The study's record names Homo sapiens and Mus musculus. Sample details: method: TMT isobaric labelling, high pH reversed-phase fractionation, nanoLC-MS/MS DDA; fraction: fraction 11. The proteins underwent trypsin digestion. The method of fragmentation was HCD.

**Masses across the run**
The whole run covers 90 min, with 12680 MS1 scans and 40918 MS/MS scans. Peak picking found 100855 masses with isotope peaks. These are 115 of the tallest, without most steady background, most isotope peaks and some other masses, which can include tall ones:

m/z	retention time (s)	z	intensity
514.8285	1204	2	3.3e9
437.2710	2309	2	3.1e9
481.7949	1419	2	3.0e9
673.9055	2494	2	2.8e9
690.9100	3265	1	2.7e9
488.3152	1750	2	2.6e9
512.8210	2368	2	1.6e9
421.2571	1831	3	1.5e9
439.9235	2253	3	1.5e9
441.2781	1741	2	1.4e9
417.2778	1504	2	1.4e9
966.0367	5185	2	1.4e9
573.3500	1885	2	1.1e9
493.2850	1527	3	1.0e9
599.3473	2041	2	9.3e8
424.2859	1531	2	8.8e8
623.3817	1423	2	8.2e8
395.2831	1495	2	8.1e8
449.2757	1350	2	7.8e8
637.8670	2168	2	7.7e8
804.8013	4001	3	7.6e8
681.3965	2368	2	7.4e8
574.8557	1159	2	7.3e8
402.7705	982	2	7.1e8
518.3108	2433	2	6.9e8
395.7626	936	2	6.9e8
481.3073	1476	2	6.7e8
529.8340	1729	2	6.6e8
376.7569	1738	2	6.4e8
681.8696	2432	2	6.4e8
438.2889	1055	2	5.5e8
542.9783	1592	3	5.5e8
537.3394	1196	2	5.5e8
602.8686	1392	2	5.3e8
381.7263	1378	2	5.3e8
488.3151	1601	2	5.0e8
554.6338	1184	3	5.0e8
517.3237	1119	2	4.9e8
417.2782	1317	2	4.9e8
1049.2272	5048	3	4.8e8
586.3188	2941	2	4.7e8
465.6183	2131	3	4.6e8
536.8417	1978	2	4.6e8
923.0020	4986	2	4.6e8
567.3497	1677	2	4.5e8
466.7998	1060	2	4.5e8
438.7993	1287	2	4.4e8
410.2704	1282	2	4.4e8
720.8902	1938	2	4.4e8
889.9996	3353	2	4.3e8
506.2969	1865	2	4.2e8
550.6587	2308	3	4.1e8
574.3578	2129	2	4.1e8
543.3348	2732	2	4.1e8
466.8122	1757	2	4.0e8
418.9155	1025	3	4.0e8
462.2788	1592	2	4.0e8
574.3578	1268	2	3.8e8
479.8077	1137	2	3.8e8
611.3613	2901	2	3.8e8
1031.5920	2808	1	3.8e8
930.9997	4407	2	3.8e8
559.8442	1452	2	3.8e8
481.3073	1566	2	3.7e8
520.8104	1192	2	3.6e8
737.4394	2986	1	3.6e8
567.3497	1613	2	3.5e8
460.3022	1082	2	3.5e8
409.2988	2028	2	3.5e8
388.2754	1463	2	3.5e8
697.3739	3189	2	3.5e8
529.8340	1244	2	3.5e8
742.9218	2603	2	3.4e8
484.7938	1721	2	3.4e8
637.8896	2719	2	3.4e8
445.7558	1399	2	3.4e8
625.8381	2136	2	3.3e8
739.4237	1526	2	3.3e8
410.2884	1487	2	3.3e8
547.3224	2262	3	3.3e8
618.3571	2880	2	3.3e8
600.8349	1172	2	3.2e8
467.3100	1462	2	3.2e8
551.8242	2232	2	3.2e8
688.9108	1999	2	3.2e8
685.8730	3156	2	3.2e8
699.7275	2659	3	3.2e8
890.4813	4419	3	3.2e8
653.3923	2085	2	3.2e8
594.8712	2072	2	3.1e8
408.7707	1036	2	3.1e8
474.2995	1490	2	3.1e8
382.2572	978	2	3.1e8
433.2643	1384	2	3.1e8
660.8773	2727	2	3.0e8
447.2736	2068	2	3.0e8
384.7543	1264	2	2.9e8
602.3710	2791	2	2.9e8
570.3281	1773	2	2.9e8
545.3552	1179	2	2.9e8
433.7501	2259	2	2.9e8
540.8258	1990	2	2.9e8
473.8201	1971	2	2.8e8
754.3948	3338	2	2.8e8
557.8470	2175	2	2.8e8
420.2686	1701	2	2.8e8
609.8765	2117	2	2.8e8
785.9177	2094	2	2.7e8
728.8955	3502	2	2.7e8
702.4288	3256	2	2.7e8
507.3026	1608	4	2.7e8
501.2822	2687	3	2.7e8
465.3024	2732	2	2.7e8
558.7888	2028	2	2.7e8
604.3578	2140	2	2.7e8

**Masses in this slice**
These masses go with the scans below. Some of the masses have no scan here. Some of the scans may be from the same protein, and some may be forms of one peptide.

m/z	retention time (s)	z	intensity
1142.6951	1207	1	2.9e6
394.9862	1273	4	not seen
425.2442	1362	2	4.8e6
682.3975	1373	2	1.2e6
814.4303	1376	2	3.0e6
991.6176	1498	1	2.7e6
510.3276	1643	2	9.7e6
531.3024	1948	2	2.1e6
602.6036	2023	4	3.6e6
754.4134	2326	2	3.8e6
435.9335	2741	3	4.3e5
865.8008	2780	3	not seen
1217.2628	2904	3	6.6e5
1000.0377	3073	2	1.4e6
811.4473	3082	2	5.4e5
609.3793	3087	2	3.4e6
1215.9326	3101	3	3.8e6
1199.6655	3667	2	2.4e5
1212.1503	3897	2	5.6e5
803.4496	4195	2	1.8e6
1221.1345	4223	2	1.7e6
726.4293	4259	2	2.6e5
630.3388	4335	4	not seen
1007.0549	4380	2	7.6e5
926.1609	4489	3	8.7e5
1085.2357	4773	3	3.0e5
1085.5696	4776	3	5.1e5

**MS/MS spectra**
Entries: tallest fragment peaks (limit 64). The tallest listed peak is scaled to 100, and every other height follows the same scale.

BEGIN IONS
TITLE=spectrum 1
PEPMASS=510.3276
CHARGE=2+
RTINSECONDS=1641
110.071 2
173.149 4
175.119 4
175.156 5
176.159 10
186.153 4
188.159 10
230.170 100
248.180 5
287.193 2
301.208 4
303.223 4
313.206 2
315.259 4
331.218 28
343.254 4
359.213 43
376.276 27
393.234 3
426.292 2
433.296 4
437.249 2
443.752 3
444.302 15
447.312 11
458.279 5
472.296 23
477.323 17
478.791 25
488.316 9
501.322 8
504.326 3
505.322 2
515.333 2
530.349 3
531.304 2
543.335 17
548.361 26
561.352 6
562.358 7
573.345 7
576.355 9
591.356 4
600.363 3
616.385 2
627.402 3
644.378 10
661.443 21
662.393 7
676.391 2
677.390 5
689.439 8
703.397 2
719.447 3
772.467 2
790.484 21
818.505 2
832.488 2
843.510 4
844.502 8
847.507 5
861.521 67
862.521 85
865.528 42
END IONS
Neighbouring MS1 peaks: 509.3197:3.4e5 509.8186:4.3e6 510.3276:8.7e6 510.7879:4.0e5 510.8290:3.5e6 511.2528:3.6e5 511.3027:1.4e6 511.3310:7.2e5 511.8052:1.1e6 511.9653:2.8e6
Possible sequences: none found

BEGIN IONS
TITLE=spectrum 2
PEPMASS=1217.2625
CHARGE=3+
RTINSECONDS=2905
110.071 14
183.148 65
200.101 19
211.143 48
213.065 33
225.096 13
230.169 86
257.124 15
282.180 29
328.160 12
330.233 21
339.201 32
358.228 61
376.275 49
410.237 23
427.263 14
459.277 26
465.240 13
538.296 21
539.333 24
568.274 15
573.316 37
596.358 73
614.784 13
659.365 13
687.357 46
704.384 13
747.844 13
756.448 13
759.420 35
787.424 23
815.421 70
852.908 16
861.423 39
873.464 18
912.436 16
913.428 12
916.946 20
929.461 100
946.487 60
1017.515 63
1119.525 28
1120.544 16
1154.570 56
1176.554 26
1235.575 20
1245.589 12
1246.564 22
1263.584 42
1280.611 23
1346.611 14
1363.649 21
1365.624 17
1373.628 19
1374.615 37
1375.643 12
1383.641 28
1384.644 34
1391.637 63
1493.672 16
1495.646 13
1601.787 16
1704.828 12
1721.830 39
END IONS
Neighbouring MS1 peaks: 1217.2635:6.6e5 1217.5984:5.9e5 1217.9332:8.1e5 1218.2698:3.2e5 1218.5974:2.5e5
Possible sequences:
1. [TMT6plex]-QTNNQNW[Trp->Kynurenin]GSQPIAQQPLQGGDHSGNYGYK[TMT6plex] (90%)
Source protein: Heterogeneous nuclear ribonucleoprotein Q (Syncrip, Q7TMK9)
Fragment matches: 110.071: imm. H | 183.148: int PI-CO | 200.101: int AQ | 211.143: int PI | 225.096: int HS | 230.169: intact tag | 257.124: int QQ | 282.180: int PIA | 328.160: int AQQ | 330.233: a1+ | 339.201: int QPI | 358.228: b1+ | 376.275: y1+ | 410.237: int QPIA | 459.277: b2+ | 538.296: int PIAQQ | 539.333: y2+ | 573.316: b3+ | 596.358: y3+ | 659.365: a4+ | 687.357: b4+ | 747.844: y12-NH3++ | 759.420: y4+ | 787.424: a5+ | 815.421: b5+ | 852.908: y14-NH3++ | 861.423: y14++ | 873.464: y5+ | 912.436: b6-NH3+ | 916.946: y15-NH3++ | 929.461: b6+ | 1017.515: y7+ | 1119.525: b7+ | 1154.570: y8+ | 1176.554: b8+ | 1245.589: b9-H2O+ | 1246.564: b9-NH3+ | 1263.584: b9+ | 1363.649: a10+ | 1365.624: y11-H2O+ | 1373.628: b10-H2O+ | 1374.615: b10-NH3+ | 1383.641: y11+ | 1384.644: y11+ isotope | 1391.637: b10+ | 1493.672: y12-H2O+ | 1601.787: b12+ | 1704.828: y14-NH3+ | 1721.830: y14+

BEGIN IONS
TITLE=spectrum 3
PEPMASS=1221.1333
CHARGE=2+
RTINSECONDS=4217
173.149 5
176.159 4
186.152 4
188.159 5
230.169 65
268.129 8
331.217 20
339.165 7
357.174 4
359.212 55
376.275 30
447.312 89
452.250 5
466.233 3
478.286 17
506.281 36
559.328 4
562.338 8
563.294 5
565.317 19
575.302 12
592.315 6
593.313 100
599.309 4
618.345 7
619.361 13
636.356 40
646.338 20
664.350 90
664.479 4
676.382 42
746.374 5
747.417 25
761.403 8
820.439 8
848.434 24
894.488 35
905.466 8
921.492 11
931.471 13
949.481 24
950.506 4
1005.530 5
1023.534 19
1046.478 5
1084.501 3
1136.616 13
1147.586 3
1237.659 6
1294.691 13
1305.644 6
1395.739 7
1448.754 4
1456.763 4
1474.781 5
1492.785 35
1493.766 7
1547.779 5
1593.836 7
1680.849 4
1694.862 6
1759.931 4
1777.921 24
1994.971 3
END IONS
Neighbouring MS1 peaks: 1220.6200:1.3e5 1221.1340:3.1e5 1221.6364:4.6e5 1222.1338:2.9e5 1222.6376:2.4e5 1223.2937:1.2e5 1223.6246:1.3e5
Possible sequences:
1. [TMT6plex]-EFSAPSTPTGTLEFAGGDAK[TMT6plex] (99%)
Source protein: AHNAK nucleoprotein (Ahnak, E9Q616)
Fragment matches: 230.169: intact tag | 331.217: a1+ | 357.174: int APST | 359.212: b1+ | 376.275: y1+ | 447.312: y2+ | 478.286: a2+ | 506.281: b2+ | 562.338: y3+ | 565.317: a3+ | 575.302: b3-H2O+ | 593.313: b3+ | 619.361: y4+ | 636.356: a4+ | 646.338: b4-H2O+ | 664.350: b4+ | 676.382: y5+ | 747.417: y6+ | 761.403: b5+ | 820.439: a6+ | 848.434: b6+ | 894.488: y7+ | 921.492: a7+ | 931.471: b7-H2O+ | 949.481: b7+ | 1005.530: y8-H2O+ | 1023.534: y8+ | 1136.616: y9+ | 1147.586: b9+ | 1237.659: y10+ | 1294.691: y11+ | 1305.644: b11+ | 1395.739: y12+ | 1474.781: y13-H2O+ | 1492.785: y13+ | 1547.779: b13+ | 1593.836: y14+ | 1680.849: y15+ | 1694.862: b14+ | 1777.921: y16+ | 1994.971: b18+

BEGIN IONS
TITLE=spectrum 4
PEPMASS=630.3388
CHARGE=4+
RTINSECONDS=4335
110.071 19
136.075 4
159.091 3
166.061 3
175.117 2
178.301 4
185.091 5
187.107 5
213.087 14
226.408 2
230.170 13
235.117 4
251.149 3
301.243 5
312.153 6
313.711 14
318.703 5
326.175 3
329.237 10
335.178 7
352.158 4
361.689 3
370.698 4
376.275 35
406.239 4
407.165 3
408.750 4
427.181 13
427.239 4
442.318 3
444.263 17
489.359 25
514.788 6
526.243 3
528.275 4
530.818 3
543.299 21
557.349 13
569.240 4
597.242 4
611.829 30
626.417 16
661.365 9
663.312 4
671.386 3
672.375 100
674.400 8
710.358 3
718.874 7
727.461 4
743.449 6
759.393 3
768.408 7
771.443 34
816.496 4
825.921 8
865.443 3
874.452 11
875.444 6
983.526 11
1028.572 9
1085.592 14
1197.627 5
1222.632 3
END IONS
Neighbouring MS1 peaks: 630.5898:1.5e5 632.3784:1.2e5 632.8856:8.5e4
Possible sequences:
1. [TMT6plex]-VDIDVPDVDVHGPDW[Trp->Kynurenin]HLK[TMT6plex] (90%)
Source protein: AHNAK nucleoprotein (Ahnak, E9Q616)
Fragment matches: 110.071: imm. H | 159.091: imm. W | 185.091: int PD-CO | 213.087: int PD | 230.170: intact tag | 251.149: int HL | 301.243: a1+ | 312.153: int DVP | 313.711: y3++ | 329.237: b1+ | 352.158: int DVH | 376.275: y1+ | 407.165: int HGPD | 408.750: y4++ | 427.181: int DVPD | 444.263: b2+ | 489.359: y2+ | 514.788: y6++ | 543.299: y7++ | 557.349: b3+ | 611.829: y8++ | 626.417: y3+ | 661.365: y9++ | 663.312: int PDVDVH | 672.375: b4+ | 710.358: y10-NH3++ | 718.874: y10++ | 743.449: a5+ | 768.408: y11++ | 771.443: b5+ | 816.496: y4+ | 825.921: y12++ | 865.443: y13-H2O++ | 874.452: y13++ | 983.526: b7+ | 1028.572: y6+ | 1085.592: y7+ | 1197.627: b9+

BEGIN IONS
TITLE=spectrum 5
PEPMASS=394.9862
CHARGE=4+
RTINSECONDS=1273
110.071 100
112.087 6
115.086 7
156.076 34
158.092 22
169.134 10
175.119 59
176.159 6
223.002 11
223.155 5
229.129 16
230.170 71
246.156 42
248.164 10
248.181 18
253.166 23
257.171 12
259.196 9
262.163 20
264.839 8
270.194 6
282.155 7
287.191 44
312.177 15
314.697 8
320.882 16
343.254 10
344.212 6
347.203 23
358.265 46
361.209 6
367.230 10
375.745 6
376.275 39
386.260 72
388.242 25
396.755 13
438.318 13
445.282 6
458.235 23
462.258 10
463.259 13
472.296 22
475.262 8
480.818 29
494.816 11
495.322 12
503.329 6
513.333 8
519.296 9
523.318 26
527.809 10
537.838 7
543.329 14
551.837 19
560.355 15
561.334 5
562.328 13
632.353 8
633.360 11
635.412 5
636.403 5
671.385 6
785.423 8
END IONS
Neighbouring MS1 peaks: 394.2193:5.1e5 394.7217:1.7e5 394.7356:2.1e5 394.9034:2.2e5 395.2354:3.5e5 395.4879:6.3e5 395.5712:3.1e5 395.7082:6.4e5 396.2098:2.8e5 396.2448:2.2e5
Possible sequences:
1. [TMT6plex]-GVHLRPVNQTAR (99%)
Source protein: Shootin-1 (Shtn1, Q8K2Q9)
Fragment matches: 110.071: imm. H | 112.087: imm. R-NH3 | 158.092: y1-NH3+ | 175.119: y1+ | 229.129: y2-NH3+ | 230.170: intact tag | 246.156: y2+ | 259.196: a1+ | 262.163: b3++ | 264.839: b5+++ | 270.194: int LR | 287.191: b1+ | 347.203: y3+ | 358.265: a2+ | 386.260: b2+ | 388.242: b5-NH3++ | 396.755: b5++ | 445.282: b6++ | 458.235: y4-NH3+ | 462.258: y8-H2O++ | 475.262: y4+ | 494.816: b7++ | 495.322: a3+ | 519.296: y9-NH3++ | 523.318: b3+ | 527.809: y9++ | 543.329: b8-NH3++ | 551.837: b8++ | 636.403: b4+ | 785.423: y7+

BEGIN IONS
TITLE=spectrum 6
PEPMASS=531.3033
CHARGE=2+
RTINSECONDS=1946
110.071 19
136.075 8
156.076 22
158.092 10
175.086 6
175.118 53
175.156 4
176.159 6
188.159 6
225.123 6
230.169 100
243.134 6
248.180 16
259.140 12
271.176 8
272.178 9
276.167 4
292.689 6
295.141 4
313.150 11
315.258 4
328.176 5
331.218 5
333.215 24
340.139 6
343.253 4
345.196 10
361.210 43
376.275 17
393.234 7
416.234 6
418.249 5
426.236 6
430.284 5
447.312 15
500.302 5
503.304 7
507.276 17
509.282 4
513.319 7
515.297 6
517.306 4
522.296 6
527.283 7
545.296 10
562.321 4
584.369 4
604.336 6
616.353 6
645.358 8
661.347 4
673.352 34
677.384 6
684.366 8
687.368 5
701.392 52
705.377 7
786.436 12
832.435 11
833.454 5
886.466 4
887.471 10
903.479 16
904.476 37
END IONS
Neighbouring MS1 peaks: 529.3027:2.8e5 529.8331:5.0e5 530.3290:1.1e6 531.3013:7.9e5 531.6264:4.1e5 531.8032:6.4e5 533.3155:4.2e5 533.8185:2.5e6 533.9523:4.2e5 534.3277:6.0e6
Possible sequences:
1. [TMT6plex]-MPSQITR (99%)
Source protein: OTU domain-containing protein 4 (Otud4, B2RRE7)
Fragment matches: 158.092: y1-NH3+ | 175.118: y1+ | 230.169: intact tag | 259.140: y2-NH3+ | 276.167: y2+ | 295.141: int PSQ-H2O | 313.150: int PSQ | 333.215: a1+ | 361.210: b1+ | 426.236: int PSQI | 517.306: y4+ | 522.296: prec-H2O++ | 527.283: b3-H2O+ | 545.296: b3+ | 604.336: y5+ | 645.358: a4+ | 673.352: b4+ | 684.366: y6-NH3+ | 701.392: y6+ | 786.436: b5+ | 887.471: b6+

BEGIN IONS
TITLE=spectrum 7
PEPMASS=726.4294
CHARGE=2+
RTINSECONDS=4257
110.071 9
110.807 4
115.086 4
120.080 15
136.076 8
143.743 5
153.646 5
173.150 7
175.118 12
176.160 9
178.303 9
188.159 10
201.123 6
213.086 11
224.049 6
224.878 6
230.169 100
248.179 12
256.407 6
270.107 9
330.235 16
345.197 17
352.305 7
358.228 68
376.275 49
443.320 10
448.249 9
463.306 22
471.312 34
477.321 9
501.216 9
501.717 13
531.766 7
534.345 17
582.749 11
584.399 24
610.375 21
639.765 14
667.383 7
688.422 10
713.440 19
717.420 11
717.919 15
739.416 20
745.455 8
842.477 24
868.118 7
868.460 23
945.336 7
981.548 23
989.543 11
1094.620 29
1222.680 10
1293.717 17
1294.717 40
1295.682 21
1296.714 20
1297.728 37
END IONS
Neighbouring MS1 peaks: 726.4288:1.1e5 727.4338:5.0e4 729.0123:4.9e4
Possible sequences:
1. [TMT6plex]-QILEEFSK[TMT6plex] (99%)
Source protein: Heterogeneous nuclear ribonucleoprotein Q (Syncrip, Q7TMK9)
Fragment matches: 120.080: imm. F | 230.169: intact tag | 330.235: a1+ | 358.228: b1+ | 376.275: y1+ | 443.320: a2+ | 463.306: y2+ | 471.312: b2+ | 584.399: b3+ | 610.375: y3+ | 713.440: b4+ | 717.420: prec-H2O++ | 717.919: prec-NH3++ | 739.416: y4+ | 842.477: b5+ | 868.460: y5+ | 981.548: y6+ | 989.543: b6+ | 1094.620: y7+

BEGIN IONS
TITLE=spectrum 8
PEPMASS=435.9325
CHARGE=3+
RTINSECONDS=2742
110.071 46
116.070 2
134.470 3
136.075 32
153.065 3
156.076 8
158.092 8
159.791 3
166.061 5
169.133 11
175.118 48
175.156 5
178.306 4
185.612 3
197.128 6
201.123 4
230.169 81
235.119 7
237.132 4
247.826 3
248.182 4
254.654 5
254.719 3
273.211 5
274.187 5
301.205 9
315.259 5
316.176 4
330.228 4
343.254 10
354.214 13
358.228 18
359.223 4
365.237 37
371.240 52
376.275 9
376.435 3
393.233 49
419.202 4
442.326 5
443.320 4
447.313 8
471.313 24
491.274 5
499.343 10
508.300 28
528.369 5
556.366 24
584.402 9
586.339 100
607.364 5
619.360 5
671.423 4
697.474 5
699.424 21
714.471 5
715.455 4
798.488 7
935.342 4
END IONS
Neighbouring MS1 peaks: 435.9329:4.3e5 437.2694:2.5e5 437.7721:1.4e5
Possible sequences:
1. [TMT6plex]-AGLDIVHPVR (99%)
Source protein: A disintegrin and metalloproteinase with thrombospondin motifs 7 (Adamts7, Q68SA9)
Fragment matches: 110.071: imm. H | 158.092: y1-NH3+ | 169.133: int PV-CO | 175.118: y1+ | 197.128: int PV | 230.169: intact tag | 235.119: int HP | 237.132: int VH | 254.654: y4++ | 273.211: a1+ | 274.187: y2+ | 301.205: b1+ | 330.228: a2+ | 354.214: y3-NH3+ | 358.228: b2+ | 371.240: y3+ | 443.320: a3+ | 471.313: b3+ | 491.274: y4-NH3+ | 508.300: y4+ | 586.339: b4+ | 607.364: y5+ | 671.423: a5+ | 699.424: b5+ | 798.488: b6+

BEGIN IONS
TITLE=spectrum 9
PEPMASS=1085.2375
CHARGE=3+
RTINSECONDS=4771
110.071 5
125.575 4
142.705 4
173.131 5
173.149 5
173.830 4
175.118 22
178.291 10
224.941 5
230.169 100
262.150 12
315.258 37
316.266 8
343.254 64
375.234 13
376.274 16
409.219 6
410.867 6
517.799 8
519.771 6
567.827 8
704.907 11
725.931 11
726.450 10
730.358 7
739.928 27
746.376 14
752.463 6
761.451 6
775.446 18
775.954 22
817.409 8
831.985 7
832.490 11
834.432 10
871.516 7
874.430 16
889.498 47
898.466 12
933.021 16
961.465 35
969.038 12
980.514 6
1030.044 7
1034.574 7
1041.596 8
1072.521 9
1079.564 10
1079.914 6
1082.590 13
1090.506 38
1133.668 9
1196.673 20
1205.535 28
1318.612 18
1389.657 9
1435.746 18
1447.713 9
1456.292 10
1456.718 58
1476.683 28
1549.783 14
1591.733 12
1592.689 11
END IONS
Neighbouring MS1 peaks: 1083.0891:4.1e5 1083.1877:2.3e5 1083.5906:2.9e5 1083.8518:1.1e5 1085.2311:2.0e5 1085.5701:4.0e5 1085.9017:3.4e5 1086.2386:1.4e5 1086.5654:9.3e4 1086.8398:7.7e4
Possible sequences:
1. [TMT6plex]-LPATRPEGVLGSAALDSALDESGAGGAGELSR (99%)
Source protein: Uncharacterized protein C14orf93 homolog (Q8K2W9)
Fragment matches: 175.118: y1+ | 230.169: intact tag | 262.150: y2+ | 315.258: a1+ | 343.254: b1+ | 375.234: y3+ | 517.799: b8-NH3++ | 739.928: b13++ | 746.376: y8+ | 775.446: b14++ | 775.954: b14++ isotope | 817.409: y9+ | 831.985: b15++ | 832.490: b15++ isotope | 874.430: y10+ | 889.498: b16++ | 933.021: b17++ | 961.465: y11+ | 1034.574: b8-NH3+ | 1079.564: prec-NH3+++ | 1082.590: b20++ | 1090.506: y12+ | 1205.535: y13+ | 1318.612: y14+ | 1389.657: y15+ | 1447.713: y31-NH3++ | 1476.683: y16+ | 1591.733: y17+

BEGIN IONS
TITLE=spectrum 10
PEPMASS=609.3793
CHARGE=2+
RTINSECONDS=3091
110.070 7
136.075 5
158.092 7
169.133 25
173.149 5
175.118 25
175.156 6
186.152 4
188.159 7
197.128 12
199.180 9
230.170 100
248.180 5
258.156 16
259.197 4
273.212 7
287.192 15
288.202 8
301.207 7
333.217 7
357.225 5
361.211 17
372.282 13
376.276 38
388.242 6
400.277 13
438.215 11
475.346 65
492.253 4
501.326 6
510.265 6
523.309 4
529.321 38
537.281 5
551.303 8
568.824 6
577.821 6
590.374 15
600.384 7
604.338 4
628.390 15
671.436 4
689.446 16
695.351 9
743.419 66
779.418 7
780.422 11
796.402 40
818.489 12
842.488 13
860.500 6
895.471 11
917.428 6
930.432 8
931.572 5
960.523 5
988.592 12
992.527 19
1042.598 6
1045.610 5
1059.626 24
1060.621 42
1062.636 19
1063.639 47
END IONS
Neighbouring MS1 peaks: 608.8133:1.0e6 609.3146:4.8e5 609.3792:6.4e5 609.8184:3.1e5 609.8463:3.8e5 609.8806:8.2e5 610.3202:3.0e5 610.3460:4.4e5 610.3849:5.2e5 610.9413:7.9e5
Possible sequences:
1. [TMT6plex]-GLEVDVK[TMT6plex] (99%)
Source protein: AHNAK nucleoprotein (Ahnak, E9Q616)
Fragment matches: 230.170: intact tag | 259.197: a1+ | 287.192: b1+ | 372.282: a2+ | 376.276: y1+ | 400.277: b2+ | 475.346: y2+ | 501.326: a3+ | 529.321: b3+ | 590.374: y3+ | 628.390: b4+ | 671.436: y4-H2O+ | 689.446: y4+ | 743.419: b5+ | 818.489: y5+ | 842.488: b6+ | 931.572: y6+

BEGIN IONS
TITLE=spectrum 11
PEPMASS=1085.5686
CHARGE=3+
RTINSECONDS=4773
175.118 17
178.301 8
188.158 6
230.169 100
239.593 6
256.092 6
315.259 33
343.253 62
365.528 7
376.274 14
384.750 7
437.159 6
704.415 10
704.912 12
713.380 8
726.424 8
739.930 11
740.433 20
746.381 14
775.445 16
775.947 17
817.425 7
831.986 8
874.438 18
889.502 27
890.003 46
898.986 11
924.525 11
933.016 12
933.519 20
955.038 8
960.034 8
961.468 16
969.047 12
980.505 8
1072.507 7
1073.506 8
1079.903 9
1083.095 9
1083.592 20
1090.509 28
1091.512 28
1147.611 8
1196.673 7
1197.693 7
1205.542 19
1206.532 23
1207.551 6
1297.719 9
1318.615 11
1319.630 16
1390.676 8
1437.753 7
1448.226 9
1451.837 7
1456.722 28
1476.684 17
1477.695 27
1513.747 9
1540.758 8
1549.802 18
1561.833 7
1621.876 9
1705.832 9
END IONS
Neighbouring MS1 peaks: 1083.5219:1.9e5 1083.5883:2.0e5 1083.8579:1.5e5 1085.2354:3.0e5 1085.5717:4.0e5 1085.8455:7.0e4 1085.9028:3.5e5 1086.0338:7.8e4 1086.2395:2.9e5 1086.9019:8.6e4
Possible sequences:
1. [TMT6plex]-LPATRPEGVLGSAALDSALDESGAGGAGELSR selected as M+1 (99%)
Source protein: Uncharacterized protein C14orf93 homolog (Q8K2W9)
Fragment matches: 175.118: y1+ | 230.169: intact tag | 315.259: a1+ | 343.253: b1+ | 384.750: b5++ | 704.415: b12++ | 704.912: b12++ isotope | 739.930: b13++ | 740.433: b13++ isotope | 746.381: y8+ | 775.445: b14++ | 775.947: b14++ isotope | 817.425: y9+ | 831.986: b15++ | 874.438: y10+ | 889.502: b16++ | 890.003: b16++ isotope | 933.016: b17++ | 933.519: b17++ isotope | 960.034: b18-NH3++ | 961.468: y11+ | 1072.507: y12-H2O+ | 1073.506: y12-H2O+ isotope | 1090.509: y12+ | 1091.512: y12+ isotope | 1205.542: y13+ | 1318.615: y14+ | 1476.684: y16+ | 1477.695: y16+ isotope

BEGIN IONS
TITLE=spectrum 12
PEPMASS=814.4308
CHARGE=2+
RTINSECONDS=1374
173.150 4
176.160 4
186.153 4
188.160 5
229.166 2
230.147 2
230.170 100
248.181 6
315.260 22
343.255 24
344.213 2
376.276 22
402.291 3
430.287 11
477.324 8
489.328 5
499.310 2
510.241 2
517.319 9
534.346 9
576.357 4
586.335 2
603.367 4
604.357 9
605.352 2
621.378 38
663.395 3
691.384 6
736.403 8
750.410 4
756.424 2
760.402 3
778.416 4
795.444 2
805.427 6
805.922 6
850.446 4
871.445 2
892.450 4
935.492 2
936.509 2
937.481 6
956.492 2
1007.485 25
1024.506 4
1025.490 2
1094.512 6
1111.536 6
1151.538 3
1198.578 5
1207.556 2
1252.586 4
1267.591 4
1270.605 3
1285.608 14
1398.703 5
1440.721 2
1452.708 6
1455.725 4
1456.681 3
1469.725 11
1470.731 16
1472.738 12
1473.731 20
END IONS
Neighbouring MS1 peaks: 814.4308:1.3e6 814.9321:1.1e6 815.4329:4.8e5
Possible sequences:
1. [TMT6plex]-LSSSSSNDSGTK[TMT6plex] (99%)
Source protein: AHNAK nucleoprotein (Ahnak, E9Q616)
Fragment matches: 230.170: intact tag | 315.260: a1+ | 343.255: b1+ | 376.276: y1+ | 402.291: a2+ | 430.287: b2+ | 477.324: y2+ | 489.328: a3+ | 499.310: b3-H2O+ | 517.319: b3+ | 534.346: y3+ | 586.335: b4-H2O+ | 603.367: y4-H2O+ | 621.378: y4+ | 691.384: b5+ | 736.403: y5+ | 760.402: b6-H2O+ | 778.416: b6+ | 805.427: prec-H2O++ | 805.922: prec-NH3++ | 850.446: y6+ | 892.450: b7+ | 937.481: y7+ | 1007.485: b8+ | 1024.506: y8+ | 1094.512: b9+ | 1111.536: y9+ | 1151.538: b10+ | 1198.578: y10+ | 1252.586: b11+ | 1267.591: y11-H2O+ | 1285.608: y11+

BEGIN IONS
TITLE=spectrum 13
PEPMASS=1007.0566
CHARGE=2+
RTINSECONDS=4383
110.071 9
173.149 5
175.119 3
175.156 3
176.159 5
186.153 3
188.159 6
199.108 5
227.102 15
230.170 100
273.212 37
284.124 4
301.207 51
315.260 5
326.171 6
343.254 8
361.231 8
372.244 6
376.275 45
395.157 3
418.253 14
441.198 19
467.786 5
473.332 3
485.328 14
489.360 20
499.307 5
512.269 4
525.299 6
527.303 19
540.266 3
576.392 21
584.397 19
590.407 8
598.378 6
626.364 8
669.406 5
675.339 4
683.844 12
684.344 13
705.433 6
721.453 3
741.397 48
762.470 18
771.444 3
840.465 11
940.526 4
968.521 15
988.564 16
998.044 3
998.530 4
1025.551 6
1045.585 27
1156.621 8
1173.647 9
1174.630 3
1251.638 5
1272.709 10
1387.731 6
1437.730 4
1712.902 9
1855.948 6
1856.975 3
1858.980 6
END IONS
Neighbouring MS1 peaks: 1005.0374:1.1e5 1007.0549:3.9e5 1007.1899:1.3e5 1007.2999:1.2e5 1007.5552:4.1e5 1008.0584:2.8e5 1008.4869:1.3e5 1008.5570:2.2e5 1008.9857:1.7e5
Possible sequences:
1. [TMT6plex]-APEVDVQGPEWSLK[TMT6plex] (99%)
Source protein: AHNAK nucleoprotein (Ahnak, E9Q616)
Fragment matches: 199.108: int PE-CO | 227.102: int PE | 230.170: intact tag | 273.212: a1+ | 284.124: int GPE | 301.207: b1+ | 326.171: int PEV | 376.275: y1+ | 441.198: int PEVD | 489.360: y2+ | 499.307: a3+ | 527.303: b3+ | 540.266: int PEVDV | 576.392: y3+ | 598.378: a4+ | 626.364: b4+ | 741.397: b5+ | 762.470: y4+ | 840.465: b6+ | 940.526: a7+ | 968.521: b7+ | 988.564: y6+ | 998.044: prec-H2O++ | 1025.551: b8+ | 1045.585: y7+ | 1156.621: y8-NH3+ | 1173.647: y8+ | 1251.638: b10+ | 1272.709: y9+ | 1387.731: y10+ | 1437.730: b11+ | 1712.902: y13+
Probable co-eluting peptide: [TMT6plex]-AAIVHNVDSDDLISM[Oxidation]GSNDIDTLK[TMT6plex], charge 3, m/z 1006.52; its peaks: 372.244: b2+ | 485.328: b3+ | 584.397: b4+ | 590.407: y3+ | 705.433: y4+ | 721.453: b5+

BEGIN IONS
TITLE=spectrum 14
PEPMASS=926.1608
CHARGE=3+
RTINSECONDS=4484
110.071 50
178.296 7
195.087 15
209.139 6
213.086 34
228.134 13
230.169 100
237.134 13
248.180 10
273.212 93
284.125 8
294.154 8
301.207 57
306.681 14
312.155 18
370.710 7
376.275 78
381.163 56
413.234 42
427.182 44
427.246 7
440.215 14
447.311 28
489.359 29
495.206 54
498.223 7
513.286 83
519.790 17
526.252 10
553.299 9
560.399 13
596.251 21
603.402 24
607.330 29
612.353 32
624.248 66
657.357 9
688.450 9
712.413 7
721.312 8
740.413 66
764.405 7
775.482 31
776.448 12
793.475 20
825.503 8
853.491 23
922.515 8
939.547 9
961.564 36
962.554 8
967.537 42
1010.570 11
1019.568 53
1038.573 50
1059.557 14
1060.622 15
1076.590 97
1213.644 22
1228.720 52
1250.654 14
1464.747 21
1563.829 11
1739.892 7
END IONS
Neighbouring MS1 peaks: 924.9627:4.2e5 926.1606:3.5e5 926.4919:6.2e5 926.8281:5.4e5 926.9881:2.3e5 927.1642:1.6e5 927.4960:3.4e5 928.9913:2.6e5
Possible sequences:
1. [TMT6plex]-APDVQLNAPDVDVHGPEW[Trp->Kynurenin]NLK[TMT6plex] (90%)
Source protein: AHNAK nucleoprotein (Ahnak, E9Q616)
Fragment matches: 110.071: imm. H | 195.087: int HG | 209.139: int VH-CO | 213.086: int PD | 228.134: int VQ | 230.169: intact tag | 237.134: int VH | 273.212: a1+ | 284.125: int APD | 294.154: int VHG | 301.207: b1+ | 312.155: int PDV | 376.275: y1+ | 427.182: int PDVD | 440.215: int PDVQ | 489.359: y2+ | 513.286: b3+ | 526.252: int PDVDV | 553.299: int PDVQL | 603.402: y3+ | 607.330: y8++ | 612.353: b4+ | 712.413: a5+ | 740.413: b5+ | 776.448: y4-NH3+ | 793.475: y4+ | 825.503: a6+ | 853.491: b6+ | 922.515: y5+ | 939.547: a7+ | 967.537: b7+ | 1019.568: y6+ | 1038.573: b8+ | 1059.557: y7-NH3+ | 1076.590: y7+ | 1213.644: y8+ | 1250.654: b10+ | 1464.747: b12+ | 1563.829: b13+ | 1739.892: b15-H2O+

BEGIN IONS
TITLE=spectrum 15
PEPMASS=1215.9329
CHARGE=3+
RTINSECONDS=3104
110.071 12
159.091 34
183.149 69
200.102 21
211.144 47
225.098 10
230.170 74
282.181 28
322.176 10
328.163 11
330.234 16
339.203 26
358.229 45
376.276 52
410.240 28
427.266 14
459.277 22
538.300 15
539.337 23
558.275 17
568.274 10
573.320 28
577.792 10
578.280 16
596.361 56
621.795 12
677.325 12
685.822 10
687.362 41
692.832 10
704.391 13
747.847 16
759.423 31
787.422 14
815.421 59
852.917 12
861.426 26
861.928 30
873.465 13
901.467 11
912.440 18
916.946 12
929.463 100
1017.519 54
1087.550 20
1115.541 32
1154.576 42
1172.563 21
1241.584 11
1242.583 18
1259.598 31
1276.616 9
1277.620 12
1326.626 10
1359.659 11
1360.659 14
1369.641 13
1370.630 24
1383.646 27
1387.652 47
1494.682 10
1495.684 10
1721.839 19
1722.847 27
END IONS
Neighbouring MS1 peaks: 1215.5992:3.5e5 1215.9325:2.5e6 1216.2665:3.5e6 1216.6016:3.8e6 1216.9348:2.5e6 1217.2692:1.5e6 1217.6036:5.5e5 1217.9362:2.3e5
Compared with scan 2, this peptide measures about 3.99 Da lighter. The peaks in common include scan 2's y3+, y4+, y5+, y7+, y8+, y11+, y14+ and y14++. Shifted by that mass: scan 2's b7+ to 1115.541, b8+ to 1172.563, b9+ to 1259.598, b10+ to 1387.652.
Possible sequences:
1. [TMT6plex]-QTNNQNWGSQPIAQQPLQGGDHSGNYGYK[TMT6plex] (99%)
Source protein: Heterogeneous nuclear ribonucleoprotein Q (Syncrip, Q7TMK9)
Fragment matches: 110.071: imm. H | 159.091: imm. W | 183.149: int PI-CO | 200.102: int AQ | 211.144: int PI | 225.098: int HS | 230.170: intact tag | 282.181: int PIA | 328.163: int AQQ | 330.234: a1+ | 339.203: int QPI | 358.229: b1+ | 376.276: y1+ | 410.240: int QPIA | 459.277: b2+ | 538.300: int PIAQQ | 539.337: y2+ | 568.274: int PLQGGD | 573.320: b3+ | 577.792: y8++ | 596.361: y3+ | 687.362: b4+ | 747.847: y12-NH3++ | 759.423: y4+ | 787.422: a5+ | 815.421: b5+ | 852.917: y14-NH3++ | 861.426: y14++ | 861.928: y14++ isotope | 873.465: y5+ | 901.467: a6+ | 912.440: b6-NH3+ | 916.946: y15-NH3++ | 929.463: b6+ | 1017.519: y7+ | 1087.550: a7+ | 1115.541: b7+ | 1154.576: y8+ | 1172.563: b8+ | 1241.584: b9-H2O+ | 1259.598: b9+ | 1326.626: y10+ | 1359.659: a10+ | 1360.659: a10+ isotope | 1369.641: b10-H2O+ | 1370.630: b10-NH3+ | 1383.646: y11+ | 1387.652: b10+ | 1494.682: y12-NH3+ | 1495.684: y12-NH3+ isotope | 1721.839: y14+ | 1722.847: y14+ isotope

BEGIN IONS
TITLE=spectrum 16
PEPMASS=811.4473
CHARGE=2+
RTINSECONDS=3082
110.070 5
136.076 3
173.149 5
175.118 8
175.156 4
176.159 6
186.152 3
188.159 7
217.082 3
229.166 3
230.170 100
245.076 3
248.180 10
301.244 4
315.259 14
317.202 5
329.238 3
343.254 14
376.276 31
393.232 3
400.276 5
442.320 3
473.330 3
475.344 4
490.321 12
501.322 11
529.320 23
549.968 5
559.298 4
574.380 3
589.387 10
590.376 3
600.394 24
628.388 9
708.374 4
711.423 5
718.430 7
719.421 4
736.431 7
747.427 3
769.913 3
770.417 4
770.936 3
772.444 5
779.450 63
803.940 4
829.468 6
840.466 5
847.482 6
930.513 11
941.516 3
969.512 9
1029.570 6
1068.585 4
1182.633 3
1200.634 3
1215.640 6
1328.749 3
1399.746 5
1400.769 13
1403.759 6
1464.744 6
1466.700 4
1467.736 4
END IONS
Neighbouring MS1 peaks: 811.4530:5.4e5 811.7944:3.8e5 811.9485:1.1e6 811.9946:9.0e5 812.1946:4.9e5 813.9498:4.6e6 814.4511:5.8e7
Possible sequences:
1. [TMT6plex]-LGEVM[Oxidation]EEVNK[TMT6plex] (99%)
Source protein: Shootin-1 (Shtn1, Q8K2Q9)
Fragment matches: 230.170: intact tag | 315.259: a1+ | 343.254: b1+ | 376.276: y1+ | 400.276: b2+ | 490.321: y2+ | 501.322: a3+ | 529.320: b3+ | 589.387: y3+ | 600.394: a4+ | 628.388: b4+ | 711.423: b5-CH4SO+ | 718.430: y4+ | 779.450: prec-CH4SO++ | 829.468: y5-H2O+ | 840.466: b6-CH4SO+ | 930.513: y6-CH4SO+ | 969.512: b7-CH4SO+ | 1068.585: b8-CH4SO+ | 1215.640: y9-CH4SO+

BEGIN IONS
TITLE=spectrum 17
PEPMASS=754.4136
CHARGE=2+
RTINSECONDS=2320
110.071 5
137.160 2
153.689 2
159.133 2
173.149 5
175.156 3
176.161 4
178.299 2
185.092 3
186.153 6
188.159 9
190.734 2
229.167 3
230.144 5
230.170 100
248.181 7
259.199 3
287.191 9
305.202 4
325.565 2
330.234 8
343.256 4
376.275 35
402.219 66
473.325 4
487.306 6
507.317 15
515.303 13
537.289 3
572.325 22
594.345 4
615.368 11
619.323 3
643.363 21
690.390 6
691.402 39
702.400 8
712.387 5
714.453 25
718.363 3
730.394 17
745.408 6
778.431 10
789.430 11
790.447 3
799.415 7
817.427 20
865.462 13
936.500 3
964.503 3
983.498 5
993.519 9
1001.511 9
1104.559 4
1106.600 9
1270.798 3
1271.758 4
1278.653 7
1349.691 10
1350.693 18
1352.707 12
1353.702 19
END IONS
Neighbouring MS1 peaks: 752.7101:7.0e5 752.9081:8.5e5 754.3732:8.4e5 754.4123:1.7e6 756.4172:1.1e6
Possible sequences:
1. [TMT6plex]-GDLGASSPSMK[TMT6plex] (99%)
Source protein: AHNAK nucleoprotein (Ahnak, E9Q616)
Fragment matches: 185.092: int SP | 230.170: intact tag | 259.199: a1+ | 287.191: b1+ | 376.275: y1+ | 402.219: b2+ | 487.306: a3+ | 507.317: y2+ | 515.303: b3+ | 572.325: b4+ | 594.345: y3+ | 615.368: a5+ | 643.363: b5+ | 691.402: y4+ | 702.400: a6+ | 712.387: b6-H2O+ | 730.394: b6+ | 745.408: prec-H2O++ | 778.431: y5+ | 789.430: a7+ | 799.415: b7-H2O+ | 817.427: b7+ | 865.462: y6+ | 936.500: y7+ | 983.498: b9-H2O+ | 993.519: y8+ | 1001.511: b9+ | 1106.600: y9+

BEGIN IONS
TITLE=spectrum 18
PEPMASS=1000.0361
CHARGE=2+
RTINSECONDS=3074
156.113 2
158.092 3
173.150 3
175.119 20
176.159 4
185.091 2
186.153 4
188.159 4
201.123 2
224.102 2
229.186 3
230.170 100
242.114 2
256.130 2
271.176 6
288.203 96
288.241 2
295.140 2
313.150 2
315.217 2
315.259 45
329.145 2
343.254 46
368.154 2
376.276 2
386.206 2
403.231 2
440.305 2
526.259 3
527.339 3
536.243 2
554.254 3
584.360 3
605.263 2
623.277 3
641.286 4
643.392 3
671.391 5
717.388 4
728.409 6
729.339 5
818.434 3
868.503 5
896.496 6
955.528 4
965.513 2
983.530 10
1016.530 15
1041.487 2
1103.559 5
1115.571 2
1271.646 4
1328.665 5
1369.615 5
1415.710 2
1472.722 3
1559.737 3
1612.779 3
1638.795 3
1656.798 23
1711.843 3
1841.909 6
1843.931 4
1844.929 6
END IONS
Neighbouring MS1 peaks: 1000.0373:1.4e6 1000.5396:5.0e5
Possible sequences:
1. [TMT6plex]-LPSGSGPASPTTGSAVDIR (99%)
Source protein: AHNAK nucleoprotein (Ahnak, E9Q616)
Fragment matches: 158.092: y1-NH3+ | 175.119: y1+ | 185.091: int PS | 224.102: int PSG-H2O | 230.170: intact tag | 242.114: int PSG | 256.130: int PAS | 271.176: y2-NH3+ | 288.203: y2+ | 313.150: int SGPA | 315.259: a1+ | 329.145: int PSGS | 343.254: b1+ | 386.206: y3-NH3+ | 403.231: y3+ | 440.305: b2+ | 527.339: b3+ | 584.360: b4+ | 643.392: a5+ | 671.391: b5+ | 717.388: y7+ | 728.409: b6+ | 818.434: y8+ | 868.503: a8+ | 896.496: b8+ | 965.513: b9-H2O+ | 983.530: b9+ | 1016.530: y10+ | 1103.559: y11+ | 1271.646: y13+ | 1328.665: y14+ | 1415.710: y15+ | 1472.722: y16+ | 1559.737: y17+ | 1638.795: y18-H2O+ | 1656.798: y18+ | 1711.843: b17+

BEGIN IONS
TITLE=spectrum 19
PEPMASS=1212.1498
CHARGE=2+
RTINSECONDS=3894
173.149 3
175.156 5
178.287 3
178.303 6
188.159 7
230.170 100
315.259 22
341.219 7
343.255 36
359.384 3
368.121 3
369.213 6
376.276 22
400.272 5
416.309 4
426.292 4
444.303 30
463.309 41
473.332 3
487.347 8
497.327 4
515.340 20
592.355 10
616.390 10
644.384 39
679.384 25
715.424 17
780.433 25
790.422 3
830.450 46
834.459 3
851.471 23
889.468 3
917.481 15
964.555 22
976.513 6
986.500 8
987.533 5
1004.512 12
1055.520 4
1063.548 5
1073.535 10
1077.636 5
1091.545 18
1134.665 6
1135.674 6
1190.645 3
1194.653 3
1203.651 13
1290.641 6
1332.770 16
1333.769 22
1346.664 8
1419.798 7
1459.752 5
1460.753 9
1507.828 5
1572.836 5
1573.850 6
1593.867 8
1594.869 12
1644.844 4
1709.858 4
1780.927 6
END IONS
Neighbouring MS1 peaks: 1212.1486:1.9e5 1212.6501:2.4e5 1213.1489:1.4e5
Possible sequences:
1. [TMT6plex]-LTAEADSSSPTGILATSESK[TMT6plex] (99%)
Source protein: Shootin-1 (Shtn1, Q8K2Q9)
Fragment matches: 230.170: intact tag | 315.259: a1+ | 343.255: b1+ | 369.213: int PTGI | 376.276: y1+ | 416.309: a2+ | 426.292: b2-H2O+ | 444.303: b2+ | 463.309: y2+ | 487.347: a3+ | 497.327: b3-H2O+ | 515.340: b3+ | 592.355: y3+ | 616.390: a4+ | 644.384: b4+ | 679.384: y4+ | 715.424: b5+ | 780.433: y5+ | 830.450: b6+ | 851.471: y6+ | 917.481: b7+ | 964.555: y7+ | 976.513: a8+ | 986.500: b8-H2O+ | 1004.512: b8+ | 1063.548: a9+ | 1073.535: b9-H2O+ | 1077.636: y8+ | 1091.545: b9+ | 1134.665: y9+ | 1135.674: y9+ isotope | 1203.651: prec-NH3++ | 1332.770: y11+ | 1333.769: y11+ isotope | 1346.664: b12+ | 1419.798: y12+ | 1459.752: b13+ | 1572.836: b14+ | 1573.850: b14+ isotope | 1593.867: y14+ | 1594.869: y14+ isotope

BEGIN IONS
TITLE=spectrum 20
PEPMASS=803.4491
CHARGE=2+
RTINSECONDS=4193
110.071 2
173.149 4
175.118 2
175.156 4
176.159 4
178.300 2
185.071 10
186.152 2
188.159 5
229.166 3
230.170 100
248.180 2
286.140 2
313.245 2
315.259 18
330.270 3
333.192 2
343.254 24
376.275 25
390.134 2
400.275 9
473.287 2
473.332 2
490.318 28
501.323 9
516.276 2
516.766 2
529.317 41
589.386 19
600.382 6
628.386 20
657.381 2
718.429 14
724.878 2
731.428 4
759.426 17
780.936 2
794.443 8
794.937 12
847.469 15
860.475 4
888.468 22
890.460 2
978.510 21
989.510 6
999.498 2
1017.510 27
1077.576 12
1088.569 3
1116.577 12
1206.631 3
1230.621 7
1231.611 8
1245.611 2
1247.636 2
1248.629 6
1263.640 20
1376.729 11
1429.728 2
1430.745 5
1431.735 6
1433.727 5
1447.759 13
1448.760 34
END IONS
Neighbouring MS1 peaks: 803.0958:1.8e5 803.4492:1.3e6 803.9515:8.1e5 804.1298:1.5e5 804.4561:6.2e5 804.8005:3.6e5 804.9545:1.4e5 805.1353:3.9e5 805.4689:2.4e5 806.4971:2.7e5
Compared with scan 16, this peptide measures about 16.00 Da lighter. The peaks in common include that scan's b1+, b2+, b3+, b4+, y1+, y2+, y3+ and y4+.
Possible sequences:
1. [TMT6plex]-LGEVMEEVNK[TMT6plex] (99%)
Source protein: Shootin-1 (Shtn1, Q8K2Q9)
Fragment matches: 230.170: intact tag | 286.140: int GEV | 315.259: a1+ | 343.254: b1+ | 376.275: y1+ | 390.134: int MEE | 400.275: b2+ | 473.287: y2-NH3+ | 490.318: y2+ | 501.323: a3+ | 529.317: b3+ | 589.386: y3+ | 628.386: b4+ | 718.429: y4+ | 731.428: a5+ | 759.426: b5+ | 794.443: prec-H2O++ | 794.937: prec-NH3++ | 847.469: y5+ | 860.475: a6+ | 888.468: b6+ | 978.510: y6+ | 989.510: a7+ | 999.498: b7-H2O+ | 1017.510: b7+ | 1077.576: y7+ | 1116.577: b8+ | 1206.631: y8+ | 1230.621: b9+ | 1263.640: y9+

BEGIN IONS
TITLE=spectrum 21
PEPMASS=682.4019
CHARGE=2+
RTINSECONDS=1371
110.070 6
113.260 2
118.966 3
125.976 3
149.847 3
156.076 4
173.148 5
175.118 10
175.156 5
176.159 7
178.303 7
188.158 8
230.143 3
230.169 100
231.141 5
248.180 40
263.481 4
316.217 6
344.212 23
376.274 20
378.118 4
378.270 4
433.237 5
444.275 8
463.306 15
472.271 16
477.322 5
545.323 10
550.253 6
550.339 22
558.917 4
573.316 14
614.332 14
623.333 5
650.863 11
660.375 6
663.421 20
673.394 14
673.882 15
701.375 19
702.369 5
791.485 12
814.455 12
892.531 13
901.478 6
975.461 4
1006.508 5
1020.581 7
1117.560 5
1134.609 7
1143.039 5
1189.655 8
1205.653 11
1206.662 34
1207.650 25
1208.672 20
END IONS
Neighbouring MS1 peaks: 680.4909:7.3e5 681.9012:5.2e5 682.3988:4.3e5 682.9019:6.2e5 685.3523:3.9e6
Possible sequences:
1. [TMT6plex]-NQTQLSSK[TMT6plex] (99%)
Source protein: Serine/threonine-protein kinase 10 (Stk10, O55098)
Fragment matches: 230.169: intact tag | 316.217: a1+ | 344.212: b1+ | 376.274: y1+ | 444.275: a2+ | 463.306: y2+ | 472.271: b2+ | 545.323: a3+ | 550.339: y3+ | 573.316: b3+ | 663.421: y4+ | 673.394: prec-H2O++ | 673.882: prec-NH3++ | 701.375: b4+ | 791.485: y5+ | 814.455: b5+ | 892.531: y6+ | 901.478: b6+ | 1020.581: y7+

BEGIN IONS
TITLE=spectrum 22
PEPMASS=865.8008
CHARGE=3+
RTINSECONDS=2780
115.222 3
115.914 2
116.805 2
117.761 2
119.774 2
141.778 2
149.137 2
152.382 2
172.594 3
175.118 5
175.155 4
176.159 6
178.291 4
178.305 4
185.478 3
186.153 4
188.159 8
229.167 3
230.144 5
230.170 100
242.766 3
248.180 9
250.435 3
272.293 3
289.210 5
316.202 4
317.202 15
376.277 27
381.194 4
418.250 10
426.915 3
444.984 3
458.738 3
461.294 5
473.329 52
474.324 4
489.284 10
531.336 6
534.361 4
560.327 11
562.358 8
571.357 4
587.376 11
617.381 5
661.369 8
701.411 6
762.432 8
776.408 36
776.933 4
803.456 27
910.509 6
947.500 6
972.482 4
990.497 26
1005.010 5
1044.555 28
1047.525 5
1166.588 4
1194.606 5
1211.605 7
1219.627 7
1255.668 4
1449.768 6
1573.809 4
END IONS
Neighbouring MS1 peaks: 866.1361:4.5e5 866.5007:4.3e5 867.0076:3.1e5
Possible sequences:
1. [TMT6plex]-STAATDVN[Deamidated]GFK[TMT6plex]PSGSENPK[TMT6plex] (98%)
Source protein: OTU domain-containing protein 4 (Otud4, B2RRE7)
Fragment matches: 230.170: intact tag | 289.210: a1+ | 317.202: b1+ | 376.277: y1+ | 418.250: b2+ | 461.294: a3+ | 473.329: y2+ | 489.284: b3+ | 560.327: b4+ | 562.358: int GFK[TMT6plex] | 587.376: y3+ | 661.369: b5+ | 701.411: y9++ | 776.408: b6+ | 803.456: y5+ | 910.509: y13++ | 947.500: y7+ | 972.482: b8-H2O+ | 990.497: b8+ | 1005.010: b16++ | 1044.555: y8+ | 1047.525: b9+ | 1166.588: a10+ | 1194.606: b10+

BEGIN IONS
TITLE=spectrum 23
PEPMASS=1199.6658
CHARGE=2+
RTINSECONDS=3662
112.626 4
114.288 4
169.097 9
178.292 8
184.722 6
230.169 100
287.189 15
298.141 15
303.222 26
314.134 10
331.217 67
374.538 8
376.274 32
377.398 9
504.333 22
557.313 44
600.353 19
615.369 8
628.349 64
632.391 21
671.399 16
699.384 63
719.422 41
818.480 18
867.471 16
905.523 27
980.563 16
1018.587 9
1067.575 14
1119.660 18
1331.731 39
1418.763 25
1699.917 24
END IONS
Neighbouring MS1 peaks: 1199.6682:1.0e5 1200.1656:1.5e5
Possible sequences:
1. [TMT6plex]-TPEAAPALSPDTLSVSQQK[TMT6plex] (99%)
Source protein: Transport and Golgi organization protein 6 homolog (Tango6, Q8C3S2)
Fragment matches: 169.097: int AP | 230.169: intact tag | 298.141: int PEA | 303.222: a1+ | 314.134: int PDT | 331.217: b1+ | 376.274: y1+ | 504.333: y2+ | 557.313: b3+ | 600.353: a4+ | 615.369: y3-NH3+ | 628.349: b4+ | 632.391: y3+ | 699.384: b5+ | 719.422: y4+ | 867.471: b7+ | 905.523: y6+ | 980.563: b8+ | 1119.660: y8+ | 1331.731: y10+ | 1418.763: y11+

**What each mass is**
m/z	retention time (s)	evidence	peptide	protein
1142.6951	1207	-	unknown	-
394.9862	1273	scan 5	[TMT6plex]-GVHLRPVNQTAR	Shtn1
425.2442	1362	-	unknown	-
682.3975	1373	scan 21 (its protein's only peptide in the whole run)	[TMT6plex]-NQTQLSSK[TMT6plex]	Stk10 (rests on one peptide)
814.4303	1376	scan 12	[TMT6plex]-LSSSSSNDSGTK[TMT6plex]	Ahnak
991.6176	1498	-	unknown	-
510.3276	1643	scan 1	unknown	-
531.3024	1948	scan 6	[TMT6plex]-MPSQITR	Otud4
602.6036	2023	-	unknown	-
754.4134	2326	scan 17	[TMT6plex]-GDLGASSPSMK[TMT6plex]	Ahnak
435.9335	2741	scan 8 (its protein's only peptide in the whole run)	[TMT6plex]-AGLDIVHPVR	Adamts7 (rests on one peptide)
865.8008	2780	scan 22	[TMT6plex]-STAATDVN[Deamidated]GFK[TMT6plex]PSGSENPK[TMT6plex]	Otud4
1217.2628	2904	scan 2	[TMT6plex]-QTNNQNW[Trp->Kynurenin]GSQPIAQQPLQGGDHSGNYGYK[TMT6plex]	Syncrip
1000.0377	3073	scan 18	[TMT6plex]-LPSGSGPASPTTGSAVDIR	Ahnak
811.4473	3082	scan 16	[TMT6plex]-LGEVM[Oxidation]EEVNK[TMT6plex]	Shtn1
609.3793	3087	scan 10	[TMT6plex]-GLEVDVK[TMT6plex]	Ahnak
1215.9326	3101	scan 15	[TMT6plex]-QTNNQNWGSQPIAQQPLQGGDHSGNYGYK[TMT6plex]	Syncrip
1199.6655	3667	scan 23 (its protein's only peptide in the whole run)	[TMT6plex]-TPEAAPALSPDTLSVSQQK[TMT6plex]	Tango6 (rests on one peptide)
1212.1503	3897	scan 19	[TMT6plex]-LTAEADSSSPTGILATSESK[TMT6plex]	Shtn1
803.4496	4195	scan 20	[TMT6plex]-LGEVMEEVNK[TMT6plex]	Shtn1
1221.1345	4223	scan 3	[TMT6plex]-EFSAPSTPTGTLEFAGGDAK[TMT6plex]	Ahnak
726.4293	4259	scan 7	[TMT6plex]-QILEEFSK[TMT6plex]	Syncrip
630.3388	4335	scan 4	[TMT6plex]-VDIDVPDVDVHGPDW[Trp->Kynurenin]HLK[TMT6plex]	Ahnak
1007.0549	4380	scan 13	[TMT6plex]-APEVDVQGPEWSLK[TMT6plex]	Ahnak
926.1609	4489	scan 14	[TMT6plex]-APDVQLNAPDVDVHGPEW[Trp->Kynurenin]NLK[TMT6plex]	Ahnak
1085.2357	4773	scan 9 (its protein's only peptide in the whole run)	[TMT6plex]-LPATRPEGVLGSAALDSALDESGAGGAGELSR	Uncharacterized protein C14orf93 homolog (Q8K2W9) (rests on one peptide)
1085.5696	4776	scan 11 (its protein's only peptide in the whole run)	[TMT6plex]-LPATRPEGVLGSAALDSALDESGAGGAGELSR selected as M+1	Uncharacterized protein C14orf93 homolog (Q8K2W9) (rests on one peptide)

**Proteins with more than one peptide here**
- Scans 2, 7 and 15: 2 peptides of Heterogeneous nuclear ribonucleoprotein Q (Syncrip, Q7TMK9). These scans cover residues 258-265 and 579-607 of its 623 residues.
- Scans 3, 4, 10, 12, 13, 14, 17 and 18: 8 peptides of AHNAK nucleoprotein (Ahnak, E9Q616). These scans cover residues 209-227, 606-612, 1111-1124, 2606-2623, 3181-3201, 5093-5103, 5561-5580 and 5628-5639 of its 5656 residues.
- Scans 5, 16, 19 and 20: 3 peptides of Shootin-1 (Shtn1, Q8K2Q9). These scans cover residues 172-181, 420-431 and 486-505 of its 631 residues.
- Scans 6 and 22: 2 peptides of OTU domain-containing protein 4 (Otud4, B2RRE7). These scans cover residues 213-231 and 413-419 of its 1107 residues.